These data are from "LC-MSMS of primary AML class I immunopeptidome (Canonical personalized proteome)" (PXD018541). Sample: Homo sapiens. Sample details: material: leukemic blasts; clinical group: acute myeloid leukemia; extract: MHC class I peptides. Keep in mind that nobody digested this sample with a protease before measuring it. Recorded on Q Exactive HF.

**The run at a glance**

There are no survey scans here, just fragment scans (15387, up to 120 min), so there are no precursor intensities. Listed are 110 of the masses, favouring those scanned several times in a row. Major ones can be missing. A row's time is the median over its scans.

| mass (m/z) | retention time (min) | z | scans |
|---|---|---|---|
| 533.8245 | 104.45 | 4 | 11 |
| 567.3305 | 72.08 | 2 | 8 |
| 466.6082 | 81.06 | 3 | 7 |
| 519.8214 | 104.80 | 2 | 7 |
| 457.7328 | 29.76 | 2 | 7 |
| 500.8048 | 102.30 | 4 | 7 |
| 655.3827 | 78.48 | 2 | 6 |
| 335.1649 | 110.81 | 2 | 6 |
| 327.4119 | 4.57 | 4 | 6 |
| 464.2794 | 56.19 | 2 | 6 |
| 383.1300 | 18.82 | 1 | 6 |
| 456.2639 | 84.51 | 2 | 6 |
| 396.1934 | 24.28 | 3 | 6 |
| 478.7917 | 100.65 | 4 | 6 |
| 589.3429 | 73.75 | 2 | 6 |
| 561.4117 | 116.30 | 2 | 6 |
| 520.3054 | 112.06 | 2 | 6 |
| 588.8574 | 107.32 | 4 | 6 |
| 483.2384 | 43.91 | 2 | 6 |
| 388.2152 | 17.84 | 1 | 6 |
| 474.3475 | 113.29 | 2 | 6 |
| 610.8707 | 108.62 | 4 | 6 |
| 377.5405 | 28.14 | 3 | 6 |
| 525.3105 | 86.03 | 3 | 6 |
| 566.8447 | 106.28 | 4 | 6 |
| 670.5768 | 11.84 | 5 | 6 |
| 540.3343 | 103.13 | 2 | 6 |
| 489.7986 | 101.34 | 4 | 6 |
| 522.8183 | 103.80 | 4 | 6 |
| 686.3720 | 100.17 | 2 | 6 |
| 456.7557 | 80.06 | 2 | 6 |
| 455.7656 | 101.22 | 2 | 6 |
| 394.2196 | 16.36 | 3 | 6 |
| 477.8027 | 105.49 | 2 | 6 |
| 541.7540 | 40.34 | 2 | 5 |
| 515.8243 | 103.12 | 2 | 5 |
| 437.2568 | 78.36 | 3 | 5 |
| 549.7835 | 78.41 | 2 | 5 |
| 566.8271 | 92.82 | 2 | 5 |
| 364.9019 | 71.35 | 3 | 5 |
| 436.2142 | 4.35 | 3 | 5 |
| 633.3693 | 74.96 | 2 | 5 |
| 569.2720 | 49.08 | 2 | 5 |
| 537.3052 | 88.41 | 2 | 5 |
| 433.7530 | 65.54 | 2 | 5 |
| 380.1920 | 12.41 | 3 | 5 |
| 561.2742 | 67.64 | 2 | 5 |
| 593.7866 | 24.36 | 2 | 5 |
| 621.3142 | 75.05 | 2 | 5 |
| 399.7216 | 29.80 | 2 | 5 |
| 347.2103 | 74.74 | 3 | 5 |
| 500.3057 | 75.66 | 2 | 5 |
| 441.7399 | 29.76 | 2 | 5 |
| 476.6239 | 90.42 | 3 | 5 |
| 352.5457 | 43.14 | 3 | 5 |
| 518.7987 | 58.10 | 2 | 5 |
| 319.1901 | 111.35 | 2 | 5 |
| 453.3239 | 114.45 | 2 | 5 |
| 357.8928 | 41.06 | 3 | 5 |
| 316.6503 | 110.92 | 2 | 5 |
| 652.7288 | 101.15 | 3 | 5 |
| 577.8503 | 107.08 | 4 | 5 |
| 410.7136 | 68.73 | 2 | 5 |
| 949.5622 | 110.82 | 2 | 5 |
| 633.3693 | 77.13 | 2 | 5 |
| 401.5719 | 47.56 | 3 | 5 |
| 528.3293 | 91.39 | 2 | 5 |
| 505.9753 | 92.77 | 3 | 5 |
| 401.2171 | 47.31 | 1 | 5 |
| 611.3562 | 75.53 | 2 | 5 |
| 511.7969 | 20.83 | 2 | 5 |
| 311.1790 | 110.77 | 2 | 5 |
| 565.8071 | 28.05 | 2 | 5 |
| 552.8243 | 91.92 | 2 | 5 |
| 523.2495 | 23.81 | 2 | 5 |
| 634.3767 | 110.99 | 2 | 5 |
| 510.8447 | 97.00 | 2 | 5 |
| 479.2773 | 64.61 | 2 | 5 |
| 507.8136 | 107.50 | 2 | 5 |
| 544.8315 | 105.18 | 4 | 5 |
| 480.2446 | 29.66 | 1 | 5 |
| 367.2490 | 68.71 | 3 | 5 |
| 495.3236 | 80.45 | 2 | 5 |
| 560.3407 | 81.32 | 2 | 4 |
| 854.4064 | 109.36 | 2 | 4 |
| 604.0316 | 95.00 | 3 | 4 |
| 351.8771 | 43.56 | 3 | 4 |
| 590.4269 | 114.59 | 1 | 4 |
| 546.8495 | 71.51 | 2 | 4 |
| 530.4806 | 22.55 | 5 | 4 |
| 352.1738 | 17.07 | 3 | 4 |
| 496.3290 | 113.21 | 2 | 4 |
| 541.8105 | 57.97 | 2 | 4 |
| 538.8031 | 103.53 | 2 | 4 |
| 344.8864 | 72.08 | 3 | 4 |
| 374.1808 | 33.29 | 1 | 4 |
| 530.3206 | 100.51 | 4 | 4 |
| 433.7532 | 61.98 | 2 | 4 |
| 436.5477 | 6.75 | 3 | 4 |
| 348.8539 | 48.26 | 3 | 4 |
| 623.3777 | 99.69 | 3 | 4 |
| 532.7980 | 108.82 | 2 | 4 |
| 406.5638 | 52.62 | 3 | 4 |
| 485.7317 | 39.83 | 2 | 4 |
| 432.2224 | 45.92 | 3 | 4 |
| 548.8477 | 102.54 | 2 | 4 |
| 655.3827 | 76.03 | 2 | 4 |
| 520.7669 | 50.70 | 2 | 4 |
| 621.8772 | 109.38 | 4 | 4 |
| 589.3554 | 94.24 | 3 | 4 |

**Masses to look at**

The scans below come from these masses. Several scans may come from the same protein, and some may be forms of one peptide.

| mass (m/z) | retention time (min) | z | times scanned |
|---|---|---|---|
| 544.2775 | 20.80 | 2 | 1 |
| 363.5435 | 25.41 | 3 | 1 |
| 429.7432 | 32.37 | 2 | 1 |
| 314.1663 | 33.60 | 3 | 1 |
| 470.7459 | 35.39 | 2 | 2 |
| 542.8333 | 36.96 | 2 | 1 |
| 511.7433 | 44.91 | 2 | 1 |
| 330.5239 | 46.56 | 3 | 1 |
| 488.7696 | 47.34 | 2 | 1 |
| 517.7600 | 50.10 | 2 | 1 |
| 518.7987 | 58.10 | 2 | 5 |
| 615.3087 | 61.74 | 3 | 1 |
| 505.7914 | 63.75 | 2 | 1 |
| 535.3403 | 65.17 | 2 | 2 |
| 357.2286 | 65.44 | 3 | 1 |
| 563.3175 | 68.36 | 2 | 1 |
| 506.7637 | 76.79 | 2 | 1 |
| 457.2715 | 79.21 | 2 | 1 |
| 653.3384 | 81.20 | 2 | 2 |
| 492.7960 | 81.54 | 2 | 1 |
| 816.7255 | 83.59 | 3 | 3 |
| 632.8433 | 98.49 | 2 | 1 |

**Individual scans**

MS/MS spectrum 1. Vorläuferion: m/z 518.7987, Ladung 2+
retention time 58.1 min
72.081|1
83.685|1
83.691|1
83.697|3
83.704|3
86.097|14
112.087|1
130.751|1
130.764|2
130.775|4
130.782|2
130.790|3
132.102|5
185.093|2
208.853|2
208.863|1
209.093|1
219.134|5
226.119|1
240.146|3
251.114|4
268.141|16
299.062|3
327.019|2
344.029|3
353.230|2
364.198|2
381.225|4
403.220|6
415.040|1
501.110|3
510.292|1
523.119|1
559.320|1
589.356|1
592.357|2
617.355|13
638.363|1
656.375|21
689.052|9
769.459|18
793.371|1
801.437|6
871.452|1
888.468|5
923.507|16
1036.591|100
Putative peptide: [-17.0265]-QRLPRPSSL
Certainty: secure, 99%
Alternative assignments: none
Source protein: Fermitin family homolog 3 (FERMT3, Q86UX7)
Fragment matches: Imm-L/I (86.10) | Imm-R-NH3 (112.09) | y1 (132.10) | PS internal (185.09) | y2 (219.13) | a2 (240.15) | b2-NH3 (251.11) | b2 (268.14) | a3 (353.23) | b3-NH3 (364.20) | b3 (381.23) | y4 (403.22) | y5 (559.32) | b5-NH3 (617.36) | y6-H2O (638.36) | y6 (656.38) | y7 (769.46) | b7-NH3 (801.44) | b8-NH3 (888.47) | precursor (1036.59)

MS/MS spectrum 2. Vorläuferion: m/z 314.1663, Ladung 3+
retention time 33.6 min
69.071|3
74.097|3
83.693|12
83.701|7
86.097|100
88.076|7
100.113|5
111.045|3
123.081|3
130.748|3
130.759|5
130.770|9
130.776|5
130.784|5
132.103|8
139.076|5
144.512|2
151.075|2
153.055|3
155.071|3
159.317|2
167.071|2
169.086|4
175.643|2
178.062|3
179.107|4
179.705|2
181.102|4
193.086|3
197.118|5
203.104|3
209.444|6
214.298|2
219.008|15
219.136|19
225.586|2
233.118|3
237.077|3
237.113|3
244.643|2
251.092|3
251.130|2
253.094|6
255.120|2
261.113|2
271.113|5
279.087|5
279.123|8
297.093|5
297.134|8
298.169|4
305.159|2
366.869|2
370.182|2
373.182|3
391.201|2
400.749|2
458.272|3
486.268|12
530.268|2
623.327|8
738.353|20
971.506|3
Putative peptide: ERSLHDAL
Certainty: uncertain, 60%
Alternative assignments: ERSLHDAI (outside chance, 15%); ERSIHDAL (outside chance, 15%)
Source protein: T-complex protein 1 subunit beta (CCT2, P78371) (or a close relative)
Fragment matches (best match): Imm-L/I (86.10) | y1 (132.10) | b3 (373.18) | a4 (458.27) | b4 (486.27) | b5 (623.33) | b6 (738.35)

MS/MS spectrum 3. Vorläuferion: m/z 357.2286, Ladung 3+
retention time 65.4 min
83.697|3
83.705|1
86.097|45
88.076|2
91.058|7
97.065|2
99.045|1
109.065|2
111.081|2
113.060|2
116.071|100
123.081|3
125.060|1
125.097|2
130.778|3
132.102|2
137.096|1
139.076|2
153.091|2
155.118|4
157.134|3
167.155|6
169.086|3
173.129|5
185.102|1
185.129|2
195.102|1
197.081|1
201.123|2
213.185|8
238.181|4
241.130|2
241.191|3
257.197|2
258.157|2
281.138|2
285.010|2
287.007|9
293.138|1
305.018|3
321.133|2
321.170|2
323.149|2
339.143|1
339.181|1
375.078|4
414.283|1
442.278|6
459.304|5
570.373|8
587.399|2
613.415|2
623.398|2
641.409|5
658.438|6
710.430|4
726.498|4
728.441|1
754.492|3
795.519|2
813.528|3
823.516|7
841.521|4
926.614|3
Putative peptide: TRLAKALSLP
Certainty: secure, 99%
Alternative assignments: none
Source protein: Myeloid differentiation primary response protein MyD88 (MYD88, Q99836)
Fragment matches: Imm-L/I (86.10) | y1 (116.07) | LA-CO internal (157.13) | LS-CO internal (173.13) | LA internal (185.13) | LS internal (201.12) | b2-NH3 (241.13) | b2 (258.16) | a4 (414.28) | b4 (442.28) | b5 (570.37) | a6 (613.42) | b6-H2O (623.40) | b6 (641.41) | a7 (726.50) | b7 (754.49) | a8 (813.53) | b8-H2O (823.52) | b8 (841.52)

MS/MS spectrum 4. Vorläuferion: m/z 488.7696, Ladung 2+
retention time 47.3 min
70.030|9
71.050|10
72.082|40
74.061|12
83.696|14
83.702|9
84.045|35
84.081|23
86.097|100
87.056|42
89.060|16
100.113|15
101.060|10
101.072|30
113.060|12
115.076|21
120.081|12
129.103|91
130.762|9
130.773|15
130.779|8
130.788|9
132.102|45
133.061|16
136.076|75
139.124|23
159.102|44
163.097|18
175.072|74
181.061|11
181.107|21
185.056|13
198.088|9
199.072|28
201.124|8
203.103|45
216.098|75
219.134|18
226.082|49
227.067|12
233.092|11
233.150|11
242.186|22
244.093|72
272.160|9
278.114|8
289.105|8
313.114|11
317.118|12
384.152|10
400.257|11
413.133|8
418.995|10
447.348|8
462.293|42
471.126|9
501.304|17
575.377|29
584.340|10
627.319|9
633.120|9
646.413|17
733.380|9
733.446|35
Putative peptide: NESALKTTL
Certainty: secure, 99%
Alternative assignments: none
Source protein: Protein Daple (CCDC88C, Q9P219)
Fragment matches: Imm-T (74.06) | Imm-E-H2O (84.05) | Imm-K-NH3 (84.08) | Imm-L/I (86.10) | a1 (87.06) | y1 (132.10) | a2 (216.10) | b2-H2O (226.08) | b2-NH3 (227.07) | y2 (233.15) | b2 (244.09) | SAL internal (272.16) | b3-H2O (313.11) | b4-H2O (384.15) | SALK internal (400.26) | y4 (462.29) | y5 (575.38) | y6 (646.41) | y7 (733.45)

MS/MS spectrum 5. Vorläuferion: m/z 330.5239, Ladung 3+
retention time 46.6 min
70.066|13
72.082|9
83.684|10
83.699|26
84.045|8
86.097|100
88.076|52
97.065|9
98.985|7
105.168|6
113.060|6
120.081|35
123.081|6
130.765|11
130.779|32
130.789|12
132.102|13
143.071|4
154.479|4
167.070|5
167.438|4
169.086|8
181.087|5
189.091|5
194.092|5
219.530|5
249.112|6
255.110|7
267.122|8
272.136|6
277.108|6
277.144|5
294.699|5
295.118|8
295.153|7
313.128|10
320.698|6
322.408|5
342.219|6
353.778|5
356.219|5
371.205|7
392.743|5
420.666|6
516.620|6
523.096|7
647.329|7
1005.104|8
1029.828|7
Putative peptide: DRVLRAM[+15.9949]L
Certainty: secure, 99%
Alternative assignments: none
Source protein: G1/S-specific cyclin-D1 (CCND1, P24385)
Fragment matches: Imm-V (72.08) | Imm-L/I (86.10) | y1 (132.10) | b2-NH3 (255.11) | b2 (272.14) | b5++ (320.70) | b6++ (356.22) | b3 (371.21)

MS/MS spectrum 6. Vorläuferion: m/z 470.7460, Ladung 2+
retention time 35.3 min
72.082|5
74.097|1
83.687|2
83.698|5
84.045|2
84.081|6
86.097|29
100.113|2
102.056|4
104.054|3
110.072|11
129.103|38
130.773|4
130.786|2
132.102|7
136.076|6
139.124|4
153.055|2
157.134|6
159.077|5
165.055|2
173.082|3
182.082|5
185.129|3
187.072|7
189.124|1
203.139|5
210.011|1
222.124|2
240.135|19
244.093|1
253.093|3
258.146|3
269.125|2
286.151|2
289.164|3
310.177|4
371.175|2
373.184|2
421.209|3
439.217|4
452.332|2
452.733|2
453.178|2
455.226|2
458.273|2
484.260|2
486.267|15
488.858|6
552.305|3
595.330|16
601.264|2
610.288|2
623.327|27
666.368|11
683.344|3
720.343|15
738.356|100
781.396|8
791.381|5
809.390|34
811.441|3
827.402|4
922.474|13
Putative peptide: ERSLHDAL
Certainty: uncertain, 60%
Alternative assignments: ERSLHDAI (outside chance, 20%); ERSIHDAL (outside chance, 20%)
Source protein: T-complex protein 1 subunit beta (CCT2, P78371) (or a close relative)
Fragment matches (best match): Imm-E-H2O (84.05) | Imm-L/I (86.10) | a1 (102.06) | Imm-H (110.07) | y1 (132.10) | DA-CO internal (159.08) | y2-H2O (185.13) | DA internal (187.07) | y2 (203.14) | HD internal (253.09) | b2-NH3 (269.13) | b2 (286.15) | b3 (373.18) | y4 (455.23) | a4 (458.27) | b4 (486.27) | a5 (595.33) | b5 (623.33) | b6-H2O (720.34) | b6 (738.36) | a7 (781.40) | b7-H2O (791.38) | b7 (809.39) | y7 (811.44)

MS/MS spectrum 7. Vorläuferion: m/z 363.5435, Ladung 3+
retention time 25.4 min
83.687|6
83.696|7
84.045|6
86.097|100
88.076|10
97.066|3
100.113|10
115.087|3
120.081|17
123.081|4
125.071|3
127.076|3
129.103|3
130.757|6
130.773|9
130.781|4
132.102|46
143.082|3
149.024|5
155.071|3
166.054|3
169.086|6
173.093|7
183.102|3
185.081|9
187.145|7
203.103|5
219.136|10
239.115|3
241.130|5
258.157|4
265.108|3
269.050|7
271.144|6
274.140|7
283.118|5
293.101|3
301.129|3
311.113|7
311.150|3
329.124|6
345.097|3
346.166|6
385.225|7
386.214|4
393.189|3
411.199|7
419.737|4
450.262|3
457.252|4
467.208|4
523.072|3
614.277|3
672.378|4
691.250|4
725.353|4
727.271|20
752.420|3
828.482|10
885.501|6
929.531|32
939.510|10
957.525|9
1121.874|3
Putative peptide: TRQLRNSTL
Certainty: secure, 98%
Alternative assignments: none
Source protein: GRIP and coiled-coil domain-containing protein 2 (GCC2, Q8IWJ2)
Fragment matches: Imm-Q-NH3 (84.05) | Imm-L/I (86.10) | y1 (132.10) | b2-NH3 (241.13) | b2 (258.16) | b6++ (385.23) | b3 (386.21) | b7-H2O++ (419.74) | b6-NH3 (752.42) | a8 (929.53) | b8-H2O (939.51) | b8 (957.53)

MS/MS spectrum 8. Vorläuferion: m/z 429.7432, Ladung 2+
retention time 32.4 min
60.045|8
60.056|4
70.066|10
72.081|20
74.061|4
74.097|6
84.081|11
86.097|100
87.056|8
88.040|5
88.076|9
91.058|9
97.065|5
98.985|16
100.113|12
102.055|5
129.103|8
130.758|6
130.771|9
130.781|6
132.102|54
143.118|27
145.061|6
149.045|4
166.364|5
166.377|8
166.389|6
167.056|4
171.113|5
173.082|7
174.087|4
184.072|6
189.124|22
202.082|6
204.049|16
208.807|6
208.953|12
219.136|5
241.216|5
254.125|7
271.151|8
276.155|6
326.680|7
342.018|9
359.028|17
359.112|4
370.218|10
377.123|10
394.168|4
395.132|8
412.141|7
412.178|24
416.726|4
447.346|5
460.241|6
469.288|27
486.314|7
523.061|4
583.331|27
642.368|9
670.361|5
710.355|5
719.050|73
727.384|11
Putative peptide: NRVVNSGL
Certainty: secure, 99%
Alternative assignments: none
Source protein: Epithelial-stromal interaction protein 1 (EPSTI1, Q96J88)
Fragment matches: Imm-S (60.05) | Imm-V (72.08) | Imm-L/I (86.10) | a1 (87.06) | y1 (132.10) | SG internal (145.06) | y2-H2O (171.11) | NS-CO internal (174.09) | NS-H2O internal (184.07) | y2 (189.12) | NS internal (202.08) | b2-NH3 (254.13) | b2 (271.15) | y3 (276.16) | b6-H2O++ (326.68) | b3 (370.22) | b4 (469.29) | b5 (583.33) | a6 (642.37) | b6 (670.36) | b7-NH3 (710.36) | b7 (727.38)

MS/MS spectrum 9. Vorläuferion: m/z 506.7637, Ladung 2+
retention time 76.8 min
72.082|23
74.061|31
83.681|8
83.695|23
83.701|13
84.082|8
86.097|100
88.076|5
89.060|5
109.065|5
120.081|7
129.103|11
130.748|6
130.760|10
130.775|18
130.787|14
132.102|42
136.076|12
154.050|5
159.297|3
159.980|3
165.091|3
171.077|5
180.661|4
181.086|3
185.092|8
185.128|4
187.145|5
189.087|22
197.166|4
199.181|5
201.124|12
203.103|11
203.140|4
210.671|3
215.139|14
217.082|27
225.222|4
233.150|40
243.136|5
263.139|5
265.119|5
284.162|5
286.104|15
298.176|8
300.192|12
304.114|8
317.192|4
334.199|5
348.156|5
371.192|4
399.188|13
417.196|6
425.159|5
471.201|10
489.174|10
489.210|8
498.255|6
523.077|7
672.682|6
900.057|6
Putative peptide: SESLVYTTL
Certainty: secure, 99%
Alternative assignments: none
Source protein: Splicing factor 3B subunit 3 (SF3B3, Q15393)
Fragment matches: Imm-V (72.08) | Imm-T (74.06) | Imm-L/I (86.10) | y1 (132.10) | Imm-Y (136.08) | TT-H2O internal (185.09) | a2 (189.09) | SL internal (201.12) | TT internal (203.10) | y2-H2O (215.14) | b2 (217.08) | y2 (233.15) | VY internal (263.14) | YT internal (265.12) | b3-H2O (286.10) | SLV internal (300.19) | b3 (304.11) | y3 (334.20) | b4-H2O (399.19) | b4 (417.20) | precursor-NH3++ (498.26)

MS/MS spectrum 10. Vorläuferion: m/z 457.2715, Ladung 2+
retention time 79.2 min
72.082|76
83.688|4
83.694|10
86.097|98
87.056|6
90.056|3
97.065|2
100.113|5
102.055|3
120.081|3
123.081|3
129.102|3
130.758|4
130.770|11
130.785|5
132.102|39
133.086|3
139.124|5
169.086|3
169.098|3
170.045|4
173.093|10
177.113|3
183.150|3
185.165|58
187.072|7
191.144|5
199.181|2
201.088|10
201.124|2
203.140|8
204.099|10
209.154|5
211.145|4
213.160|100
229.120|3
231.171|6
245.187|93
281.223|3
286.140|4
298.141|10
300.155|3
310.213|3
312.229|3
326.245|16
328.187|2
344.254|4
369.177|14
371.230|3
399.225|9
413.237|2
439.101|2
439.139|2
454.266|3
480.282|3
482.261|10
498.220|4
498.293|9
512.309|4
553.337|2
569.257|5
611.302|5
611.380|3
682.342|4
Putative peptide: unidentified

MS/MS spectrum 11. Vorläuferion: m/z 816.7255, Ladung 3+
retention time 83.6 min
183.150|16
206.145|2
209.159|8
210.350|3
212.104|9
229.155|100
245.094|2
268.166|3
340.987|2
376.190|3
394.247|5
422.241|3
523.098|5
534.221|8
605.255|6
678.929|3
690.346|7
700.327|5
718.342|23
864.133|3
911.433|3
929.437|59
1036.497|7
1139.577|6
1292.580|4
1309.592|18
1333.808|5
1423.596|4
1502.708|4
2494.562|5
Putative peptide: APSFSDIPNPIGSENSEKTTM[+15.9949]PL
Certainty: probable, 90%
Alternative assignments: none
Source protein: Alpha-S1-casein (CSN1S1, P02662, Bos taurus), a common contaminant
Fragment matches: PN internal (212.10) | y2 (229.16) | M[+15.9949]P internal (245.09) | PIG internal (268.17) | y3 (376.19) | IPNP internal (422.24) | PSFSD internal (534.22) | b6 (605.26) | a7 (690.35) | b7-H2O (700.33) | b7 (718.34) | b9-H2O (911.43) | b9 (929.44) | y9 (1036.50) | b11 (1139.58) | y12-NH3 (1292.58) | y12 (1309.59) | y14-NH3 (1502.71)

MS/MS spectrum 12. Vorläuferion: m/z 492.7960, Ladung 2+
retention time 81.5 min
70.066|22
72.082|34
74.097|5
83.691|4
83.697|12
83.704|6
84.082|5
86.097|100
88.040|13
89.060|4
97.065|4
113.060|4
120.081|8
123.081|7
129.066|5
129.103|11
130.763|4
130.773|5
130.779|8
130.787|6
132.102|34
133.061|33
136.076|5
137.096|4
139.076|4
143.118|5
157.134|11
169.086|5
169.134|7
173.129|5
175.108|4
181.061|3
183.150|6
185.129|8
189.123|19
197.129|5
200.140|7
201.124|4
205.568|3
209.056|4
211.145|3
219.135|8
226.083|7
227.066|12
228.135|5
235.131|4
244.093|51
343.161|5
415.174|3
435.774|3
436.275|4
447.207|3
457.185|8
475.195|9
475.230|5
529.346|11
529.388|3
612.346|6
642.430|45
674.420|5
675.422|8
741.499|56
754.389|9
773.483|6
Putative peptide: DQVIRLAGL
Certainty: secure, 99%
Alternative assignments: none
Source protein: Tyrosine-protein phosphatase non-receptor type 14 (PTPN14, Q15678)
Fragment matches: Imm-V (72.08) | Imm-L/I (86.10) | a1 (88.04) | AG internal (129.07) | y1 (132.10) | LA-CO internal (157.13) | LA internal (185.13) | y2 (189.12) | QV-CO internal (200.14) | b2-H2O (226.08) | b2-NH3 (227.07) | QV internal (228.14) | b2 (244.09) | b3 (343.16) | y5 (529.35) | b5 (612.35) | y6 (642.43) | y7 (741.50)

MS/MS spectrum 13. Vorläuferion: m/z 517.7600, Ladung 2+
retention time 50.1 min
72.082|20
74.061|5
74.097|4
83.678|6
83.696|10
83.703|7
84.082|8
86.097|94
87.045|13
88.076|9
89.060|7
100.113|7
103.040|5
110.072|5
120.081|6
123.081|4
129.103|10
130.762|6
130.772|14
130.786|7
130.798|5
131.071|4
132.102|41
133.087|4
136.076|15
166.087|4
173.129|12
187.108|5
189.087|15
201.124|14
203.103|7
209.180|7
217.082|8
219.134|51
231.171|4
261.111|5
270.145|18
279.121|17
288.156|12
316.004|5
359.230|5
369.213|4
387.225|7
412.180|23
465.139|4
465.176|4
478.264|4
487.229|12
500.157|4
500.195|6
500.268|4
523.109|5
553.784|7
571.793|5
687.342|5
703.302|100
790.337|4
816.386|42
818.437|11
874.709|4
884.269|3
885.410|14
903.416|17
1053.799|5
Putative peptide: SENRTDISL
Certainty: secure, 99%
Alternative assignments: none
Source protein: Chromodomain-helicase-DNA-binding protein 8 (CHD8, Q9HCK8)
Fragment matches: Imm-T (74.06) | Imm-L/I (86.10) | y1 (132.10) | a2 (189.09) | y2-H2O (201.12) | b2 (217.08) | y2 (219.13) | b4 (487.23) | b6 (703.30) | b7 (816.39) | y7 (818.44) | b8-H2O (885.41) | b8 (903.42)

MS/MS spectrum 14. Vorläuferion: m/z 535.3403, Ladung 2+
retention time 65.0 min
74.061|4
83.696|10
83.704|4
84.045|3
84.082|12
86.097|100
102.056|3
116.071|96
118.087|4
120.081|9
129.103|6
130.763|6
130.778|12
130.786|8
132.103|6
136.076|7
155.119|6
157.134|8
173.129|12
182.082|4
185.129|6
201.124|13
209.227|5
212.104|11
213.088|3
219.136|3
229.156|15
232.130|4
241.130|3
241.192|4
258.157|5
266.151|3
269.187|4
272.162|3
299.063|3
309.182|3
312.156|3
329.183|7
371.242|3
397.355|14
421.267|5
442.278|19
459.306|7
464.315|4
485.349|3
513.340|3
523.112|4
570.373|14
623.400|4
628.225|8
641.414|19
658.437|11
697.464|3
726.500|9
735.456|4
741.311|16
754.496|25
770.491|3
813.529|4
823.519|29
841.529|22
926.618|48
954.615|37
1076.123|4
Same neutral mass as scan 3, at another charge and at about the same time. The peaks in common include scan 3's b2, b4, b5, b6, b7, b8 and y1.
Putative peptide: TRLAKALSLP
Certainty: secure, 99%
Alternative assignments: none
Source protein: Myeloid differentiation primary response protein MyD88 (MYD88, Q99836)
Fragment matches: a1 (74.06) | Imm-K-NH3 (84.08) | Imm-L/I (86.10) | y1 (116.07) | LA-CO internal (157.13) | LS-CO internal (173.13) | LA internal (185.13) | LS internal (201.12) | y2 (229.16) | b2-NH3 (241.13) | b2 (258.16) | ALS internal (272.16) | b3 (371.24) | b8++ (421.27) | b4 (442.28) | b5 (570.37) | b6-H2O (623.40) | b6 (641.41) | a7 (726.50) | b7 (754.50) | a8 (813.53) | b8-H2O (823.52) | b8 (841.53) | a9 (926.62) | b9 (954.62)

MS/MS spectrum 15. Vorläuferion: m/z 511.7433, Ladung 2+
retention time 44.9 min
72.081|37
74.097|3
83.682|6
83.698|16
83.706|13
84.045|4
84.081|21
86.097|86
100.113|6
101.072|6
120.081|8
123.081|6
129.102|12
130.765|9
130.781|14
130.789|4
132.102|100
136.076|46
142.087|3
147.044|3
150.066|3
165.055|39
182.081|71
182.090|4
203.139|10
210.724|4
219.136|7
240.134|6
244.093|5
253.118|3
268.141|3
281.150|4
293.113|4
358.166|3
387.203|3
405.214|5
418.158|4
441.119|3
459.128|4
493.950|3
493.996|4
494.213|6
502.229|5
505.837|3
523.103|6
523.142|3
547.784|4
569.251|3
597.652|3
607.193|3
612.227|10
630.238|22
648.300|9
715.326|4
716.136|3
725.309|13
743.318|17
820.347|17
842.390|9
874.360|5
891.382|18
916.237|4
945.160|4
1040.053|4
Putative peptide: KEFNEDGAL
Certainty: secure, 99%
Alternative assignments: none
Source protein: Heterogeneous nuclear ribonucleoprotein Q (SYNCRIP, O60506)
Fragment matches: Imm-E-H2O (84.05) | Imm-K-NH3 (84.08) | Imm-L/I (86.10) | Imm-F (120.08) | y1 (132.10) | y2 (203.14) | b2-H2O (240.13) | DGA internal (244.09) | b3-H2O (387.20) | b3 (405.21) | b4-NH3 (502.23) | b5 (648.30) | b7 (820.35) | b8-NH3 (874.36) | b8 (891.38)

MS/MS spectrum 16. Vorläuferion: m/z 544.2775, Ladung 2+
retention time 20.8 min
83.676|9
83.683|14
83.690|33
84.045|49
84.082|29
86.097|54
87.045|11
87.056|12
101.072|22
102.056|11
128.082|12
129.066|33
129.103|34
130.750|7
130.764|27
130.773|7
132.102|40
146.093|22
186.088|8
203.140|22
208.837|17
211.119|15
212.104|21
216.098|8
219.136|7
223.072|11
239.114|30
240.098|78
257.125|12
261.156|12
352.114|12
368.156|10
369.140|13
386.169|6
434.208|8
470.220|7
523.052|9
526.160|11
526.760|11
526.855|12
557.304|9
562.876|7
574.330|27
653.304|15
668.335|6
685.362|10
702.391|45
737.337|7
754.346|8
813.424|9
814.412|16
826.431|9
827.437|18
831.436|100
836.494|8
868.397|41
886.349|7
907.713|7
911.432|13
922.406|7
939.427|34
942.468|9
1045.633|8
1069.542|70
Putative peptide: QQEQRTNAL
Certainty: secure, 99%
Alternative assignments: none
Source protein: Protein Daple (CCDC88C, Q9P219)
Fragment matches: Imm-E-H2O (84.05) | Imm-L/I (86.10) | Imm-N (87.06) | a1 (101.07) | Imm-E (102.06) | y1 (132.10) | NA internal (186.09) | y2 (203.14) | TN internal (216.10) | b2-H2O (239.11) | b2-NH3 (240.10) | b2 (257.13) | b3-H2O (368.16) | b3-NH3 (369.14) | b3 (386.17) | b7-H2O++ (434.21) | b8-NH3++ (470.22) | y5-NH3 (557.30) | y5 (574.33) | b5-NH3 (653.30) | y6-NH3 (685.36) | y6 (702.39) | b6-NH3 (754.35) | y7-H2O (813.42) | y7-NH3 (814.41) | y7 (831.44) | b7-NH3 (868.40) | b8-NH3 (939.43) | y8-NH3 (942.47)

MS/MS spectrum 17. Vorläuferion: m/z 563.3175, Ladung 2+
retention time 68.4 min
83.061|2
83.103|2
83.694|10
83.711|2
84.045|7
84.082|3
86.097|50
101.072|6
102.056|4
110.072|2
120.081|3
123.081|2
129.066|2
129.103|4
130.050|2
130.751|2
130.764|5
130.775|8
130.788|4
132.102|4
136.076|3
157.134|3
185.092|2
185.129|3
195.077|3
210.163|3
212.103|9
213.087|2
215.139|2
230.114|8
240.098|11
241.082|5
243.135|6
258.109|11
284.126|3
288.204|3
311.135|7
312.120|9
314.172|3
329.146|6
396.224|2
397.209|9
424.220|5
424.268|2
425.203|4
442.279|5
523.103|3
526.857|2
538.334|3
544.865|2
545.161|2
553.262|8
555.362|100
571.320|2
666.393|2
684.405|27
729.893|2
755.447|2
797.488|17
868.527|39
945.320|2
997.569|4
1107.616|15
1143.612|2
Putative peptide: QEALEPAVRL
Certainty: secure, 99%
Alternative assignments: none
Source protein: Exosome complex component MTR3 (EXOSC6, Q5RKV6)
Fragment matches: Imm-E-H2O (84.05) | Imm-L/I (86.10) | a1 (101.07) | Imm-E (102.06) | y1 (132.10) | AL-CO internal (157.13) | AL internal (185.13) | LE-CO internal (215.14) | a2 (230.11) | b2-H2O (240.10) | b2-NH3 (241.08) | LE internal (243.14) | b2 (258.11) | y2 (288.20) | b3-H2O (311.14) | b3-NH3 (312.12) | EAL internal (314.17) | b3 (329.15) | EPAV internal (397.21) | b4-H2O (424.22) | PAVR internal (424.27) | b4-NH3 (425.20) | y5-NH3 (538.33) | b5-H2O (553.26) | y5 (555.36) | y6-H2O (666.39) | y6 (684.41) | y7 (797.49) | y8 (868.53) | y9 (997.57)

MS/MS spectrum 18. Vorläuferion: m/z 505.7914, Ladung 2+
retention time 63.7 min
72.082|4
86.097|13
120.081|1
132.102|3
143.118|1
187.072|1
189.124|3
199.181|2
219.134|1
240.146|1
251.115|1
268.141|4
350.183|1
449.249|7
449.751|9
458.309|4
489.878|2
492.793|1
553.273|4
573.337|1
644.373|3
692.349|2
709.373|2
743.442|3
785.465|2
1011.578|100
Putative peptide: [-17.0265]-QRVADRLGL
Certainty: secure, 99%
Alternative assignments: none
Source protein: Ribose-phosphate pyrophosphokinase 2 (PRPS2, P11908)
Fragment matches: Imm-V (72.08) | Imm-L/I (86.10) | y1 (132.10) | y2 (189.12) | a2 (240.15) | b2-NH3 (251.12) | b2 (268.14) | b3-NH3 (350.18) | y4 (458.31) | b5 (553.27) | y5 (573.34) | y6 (644.37) | b6-NH3 (692.35) | b6 (709.37) | y7 (743.44)

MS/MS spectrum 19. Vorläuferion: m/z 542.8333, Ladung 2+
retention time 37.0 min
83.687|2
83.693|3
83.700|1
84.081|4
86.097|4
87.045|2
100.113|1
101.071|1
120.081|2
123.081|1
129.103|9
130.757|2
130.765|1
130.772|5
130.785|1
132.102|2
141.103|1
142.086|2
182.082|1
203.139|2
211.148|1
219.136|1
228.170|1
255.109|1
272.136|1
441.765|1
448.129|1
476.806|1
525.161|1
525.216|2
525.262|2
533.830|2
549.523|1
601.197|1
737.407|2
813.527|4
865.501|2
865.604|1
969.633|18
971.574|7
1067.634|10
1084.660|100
Putative peptide: DRNLRVKAL
Certainty: secure, 99%
Alternative assignments: none
Source protein: Telomerase-binding protein EST1A (SMG6, Q86US8)
Fragment matches: Imm-K-NH3 (84.08) | Imm-L/I (86.10) | y1 (132.10) | y2 (203.14) | b2-NH3 (255.11) | b2 (272.14) | b7++ (441.77) | y8-NH3++ (476.81) | precursor-H2O++ (533.83) | b6-NH3 (737.41) | y7 (813.53) | b7-NH3 (865.50) | y8 (969.63) | precursor (1084.66)

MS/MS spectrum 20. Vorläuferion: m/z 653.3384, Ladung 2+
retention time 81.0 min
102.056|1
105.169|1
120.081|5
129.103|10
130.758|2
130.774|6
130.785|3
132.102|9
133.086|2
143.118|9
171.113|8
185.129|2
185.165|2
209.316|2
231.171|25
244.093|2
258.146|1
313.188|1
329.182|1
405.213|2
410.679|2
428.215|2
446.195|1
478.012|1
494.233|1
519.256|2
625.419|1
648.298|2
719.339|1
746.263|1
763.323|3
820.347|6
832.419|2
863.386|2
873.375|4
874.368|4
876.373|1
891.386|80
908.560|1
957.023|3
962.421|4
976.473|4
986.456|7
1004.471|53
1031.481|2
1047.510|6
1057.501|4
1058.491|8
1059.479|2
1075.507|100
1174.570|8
Relative to scan 15, this peptide measures about 283.19 Da heavier. Shared peaks include that scan's b3, b5, b7, b8 and y1.
Putative peptide: KEFNEDGALAVL
Certainty: secure, 99%
Alternative assignments: none
Source protein: Heterogeneous nuclear ribonucleoprotein Q (SYNCRIP, O60506)
Fragment matches: Imm-E (102.06) | Imm-F (120.08) | y1 (132.10) | AV-CO internal (143.12) | AV internal (171.11) | AL internal (185.13) | y2 (231.17) | NE internal (244.09) | b2 (258.15) | GALA internal (313.19) | b3 (405.21) | b7++ (410.68) | b8++ (446.20) | b9-NH3++ (494.23) | b4 (519.26) | b5 (648.30) | b6 (763.32) | b7 (820.35) | a8 (863.39) | b8-H2O (873.38) | b8-NH3 (874.37) | b8 (891.39) | a9 (976.47) | b9-H2O (986.46) | b9 (1004.47) | a10 (1047.51) | b10-H2O (1057.50) | b10-NH3 (1058.49) | b10 (1075.51) | b11 (1174.57)

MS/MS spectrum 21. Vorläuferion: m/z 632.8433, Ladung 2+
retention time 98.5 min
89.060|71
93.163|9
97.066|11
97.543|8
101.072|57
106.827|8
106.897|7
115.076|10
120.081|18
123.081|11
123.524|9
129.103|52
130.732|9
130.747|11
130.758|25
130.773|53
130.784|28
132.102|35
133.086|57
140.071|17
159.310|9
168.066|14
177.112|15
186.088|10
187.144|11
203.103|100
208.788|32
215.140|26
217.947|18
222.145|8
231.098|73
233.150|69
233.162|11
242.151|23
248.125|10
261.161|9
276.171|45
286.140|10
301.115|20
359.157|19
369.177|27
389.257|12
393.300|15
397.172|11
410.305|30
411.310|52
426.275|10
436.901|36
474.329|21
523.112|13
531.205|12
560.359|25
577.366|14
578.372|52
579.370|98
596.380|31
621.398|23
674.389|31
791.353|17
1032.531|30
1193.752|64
Putative peptide: TEQGDIFKITL
Certainty: secure, 99%
Alternative assignments: none
Source protein: Splicing factor 3B subunit 3 (SF3B3, Q15393)
Fragment matches: Imm-Q (101.07) | Imm-F (120.08) | y1 (132.10) | a2 (203.10) | y2-H2O (215.14) | b2 (231.10) | y2 (233.15) | GDI internal (286.14) | QGD internal (301.12) | b3 (359.16) | IFK internal (389.26) | y4 (474.33) | b5 (531.21) | y5 (621.40) | b7 (791.35) | b9 (1032.53)

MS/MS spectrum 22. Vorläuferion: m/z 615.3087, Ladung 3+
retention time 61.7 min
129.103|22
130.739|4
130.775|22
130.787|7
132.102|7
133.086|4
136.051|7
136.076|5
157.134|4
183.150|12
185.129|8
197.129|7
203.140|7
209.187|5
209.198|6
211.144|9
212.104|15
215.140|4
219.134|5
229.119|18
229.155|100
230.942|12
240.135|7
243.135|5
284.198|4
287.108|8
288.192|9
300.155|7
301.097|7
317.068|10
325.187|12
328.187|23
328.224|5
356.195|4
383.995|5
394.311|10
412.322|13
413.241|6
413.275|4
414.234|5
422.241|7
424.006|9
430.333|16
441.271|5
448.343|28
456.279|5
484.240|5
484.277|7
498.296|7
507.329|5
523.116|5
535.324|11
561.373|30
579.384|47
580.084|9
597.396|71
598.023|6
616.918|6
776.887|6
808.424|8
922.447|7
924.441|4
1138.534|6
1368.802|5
Compared with scan 11, this peptide measures about 604.25 Da lighter. The peaks in common include scan 11's y2. Moved by the same mass: scan 11's b9 to 325.19 (b3 here), b11 to 535.32 (b5 here).
Putative peptide: IPNPIGSENSEKTTM[+15.9949]PL
Certainty: secure, 99%
Alternative assignments: none
Source protein: Alpha-S1-casein (CSN1S1, P02662, Bos taurus), a common contaminant
Fragment matches: y1 (132.10) | a2 (183.15) | b2 (211.14) | y2 (229.16) | b3 (325.19) | y4-CH4SO (413.24) | b4 (422.24) | PIGSE internal (484.24) | a5 (507.33) | b5 (535.32) | b8 (808.42) | b11 (1138.53)

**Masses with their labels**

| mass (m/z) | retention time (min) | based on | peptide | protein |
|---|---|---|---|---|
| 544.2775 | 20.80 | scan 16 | QQEQRTNAL | CCDC88C |
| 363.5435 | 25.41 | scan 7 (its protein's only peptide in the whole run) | TRQLRNSTL | GCC2 (rests on one peptide) |
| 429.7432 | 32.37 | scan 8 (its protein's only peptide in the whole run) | NRVVNSGL | EPSTI1 (rests on one peptide) |
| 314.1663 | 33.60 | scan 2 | ERSLHDAL (I or L uncertain) | CCT2 (or a close relative) |
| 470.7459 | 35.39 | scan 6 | ERSLHDAL (I or L uncertain) | CCT2 (or a close relative) |
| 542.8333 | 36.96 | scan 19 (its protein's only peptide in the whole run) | DRNLRVKAL | SMG6 (rests on one peptide) |
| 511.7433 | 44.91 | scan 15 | KEFNEDGAL | SYNCRIP |
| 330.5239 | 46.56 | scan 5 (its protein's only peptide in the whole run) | DRVLRAM[+15.9949]L | CCND1 (rests on one peptide) |
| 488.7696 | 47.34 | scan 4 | NESALKTTL | CCDC88C |
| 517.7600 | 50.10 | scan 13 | SENRTDISL | CHD8 |
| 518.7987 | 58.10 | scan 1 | [-17.0265]-QRLPRPSSL | FERMT3 |
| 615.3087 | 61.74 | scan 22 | IPNPIGSENSEKTTM[+15.9949]PL | CSN1S1 of Bos taurus, a contaminant |
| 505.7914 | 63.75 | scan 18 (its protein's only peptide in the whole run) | [-17.0265]-QRVADRLGL | PRPS2 (rests on one peptide) |
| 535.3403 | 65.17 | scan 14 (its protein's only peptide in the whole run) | TRLAKALSLP | MYD88 (rests on one peptide) |
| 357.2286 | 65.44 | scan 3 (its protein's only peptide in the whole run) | TRLAKALSLP | MYD88 (rests on one peptide) |
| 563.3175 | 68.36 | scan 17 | QEALEPAVRL | EXOSC6 |
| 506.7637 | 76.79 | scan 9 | SESLVYTTL | SF3B3 |
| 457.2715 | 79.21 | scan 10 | unlabelled | - |
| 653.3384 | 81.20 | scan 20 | KEFNEDGALAVL | SYNCRIP |
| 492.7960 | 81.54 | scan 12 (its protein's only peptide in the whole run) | DQVIRLAGL | PTPN14 (rests on one peptide) |
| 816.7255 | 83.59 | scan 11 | APSFSDIPNPIGSENSEKTTM[+15.9949]PL | CSN1S1 of Bos taurus, a contaminant |
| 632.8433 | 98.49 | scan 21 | TEQGDIFKITL | SF3B3 |

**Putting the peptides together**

- Scans 4 and 16: 2 peptides of Protein Daple (CCDC88C, Q9P219). These scans cover residues 964-972 and 1238-1246 of its 2028 residues.
- Scans 9 and 21: 2 peptides of Splicing factor 3B subunit 3 (SF3B3, Q15393). These scans cover residues 305-315 and 1114-1122 of its 1217 residues.
- Scans 11 and 22: 2 peptides of Alpha-S1-casein (CSN1S1, P02662, Bos taurus), a common contaminant. These scans cover residues 191-213 of its 214 residues.
- Scans 15 and 20: 2 peptides of Heterogeneous nuclear ribonucleoprotein Q (SYNCRIP, O60506). These scans cover residues 66-77 of its 623 residues.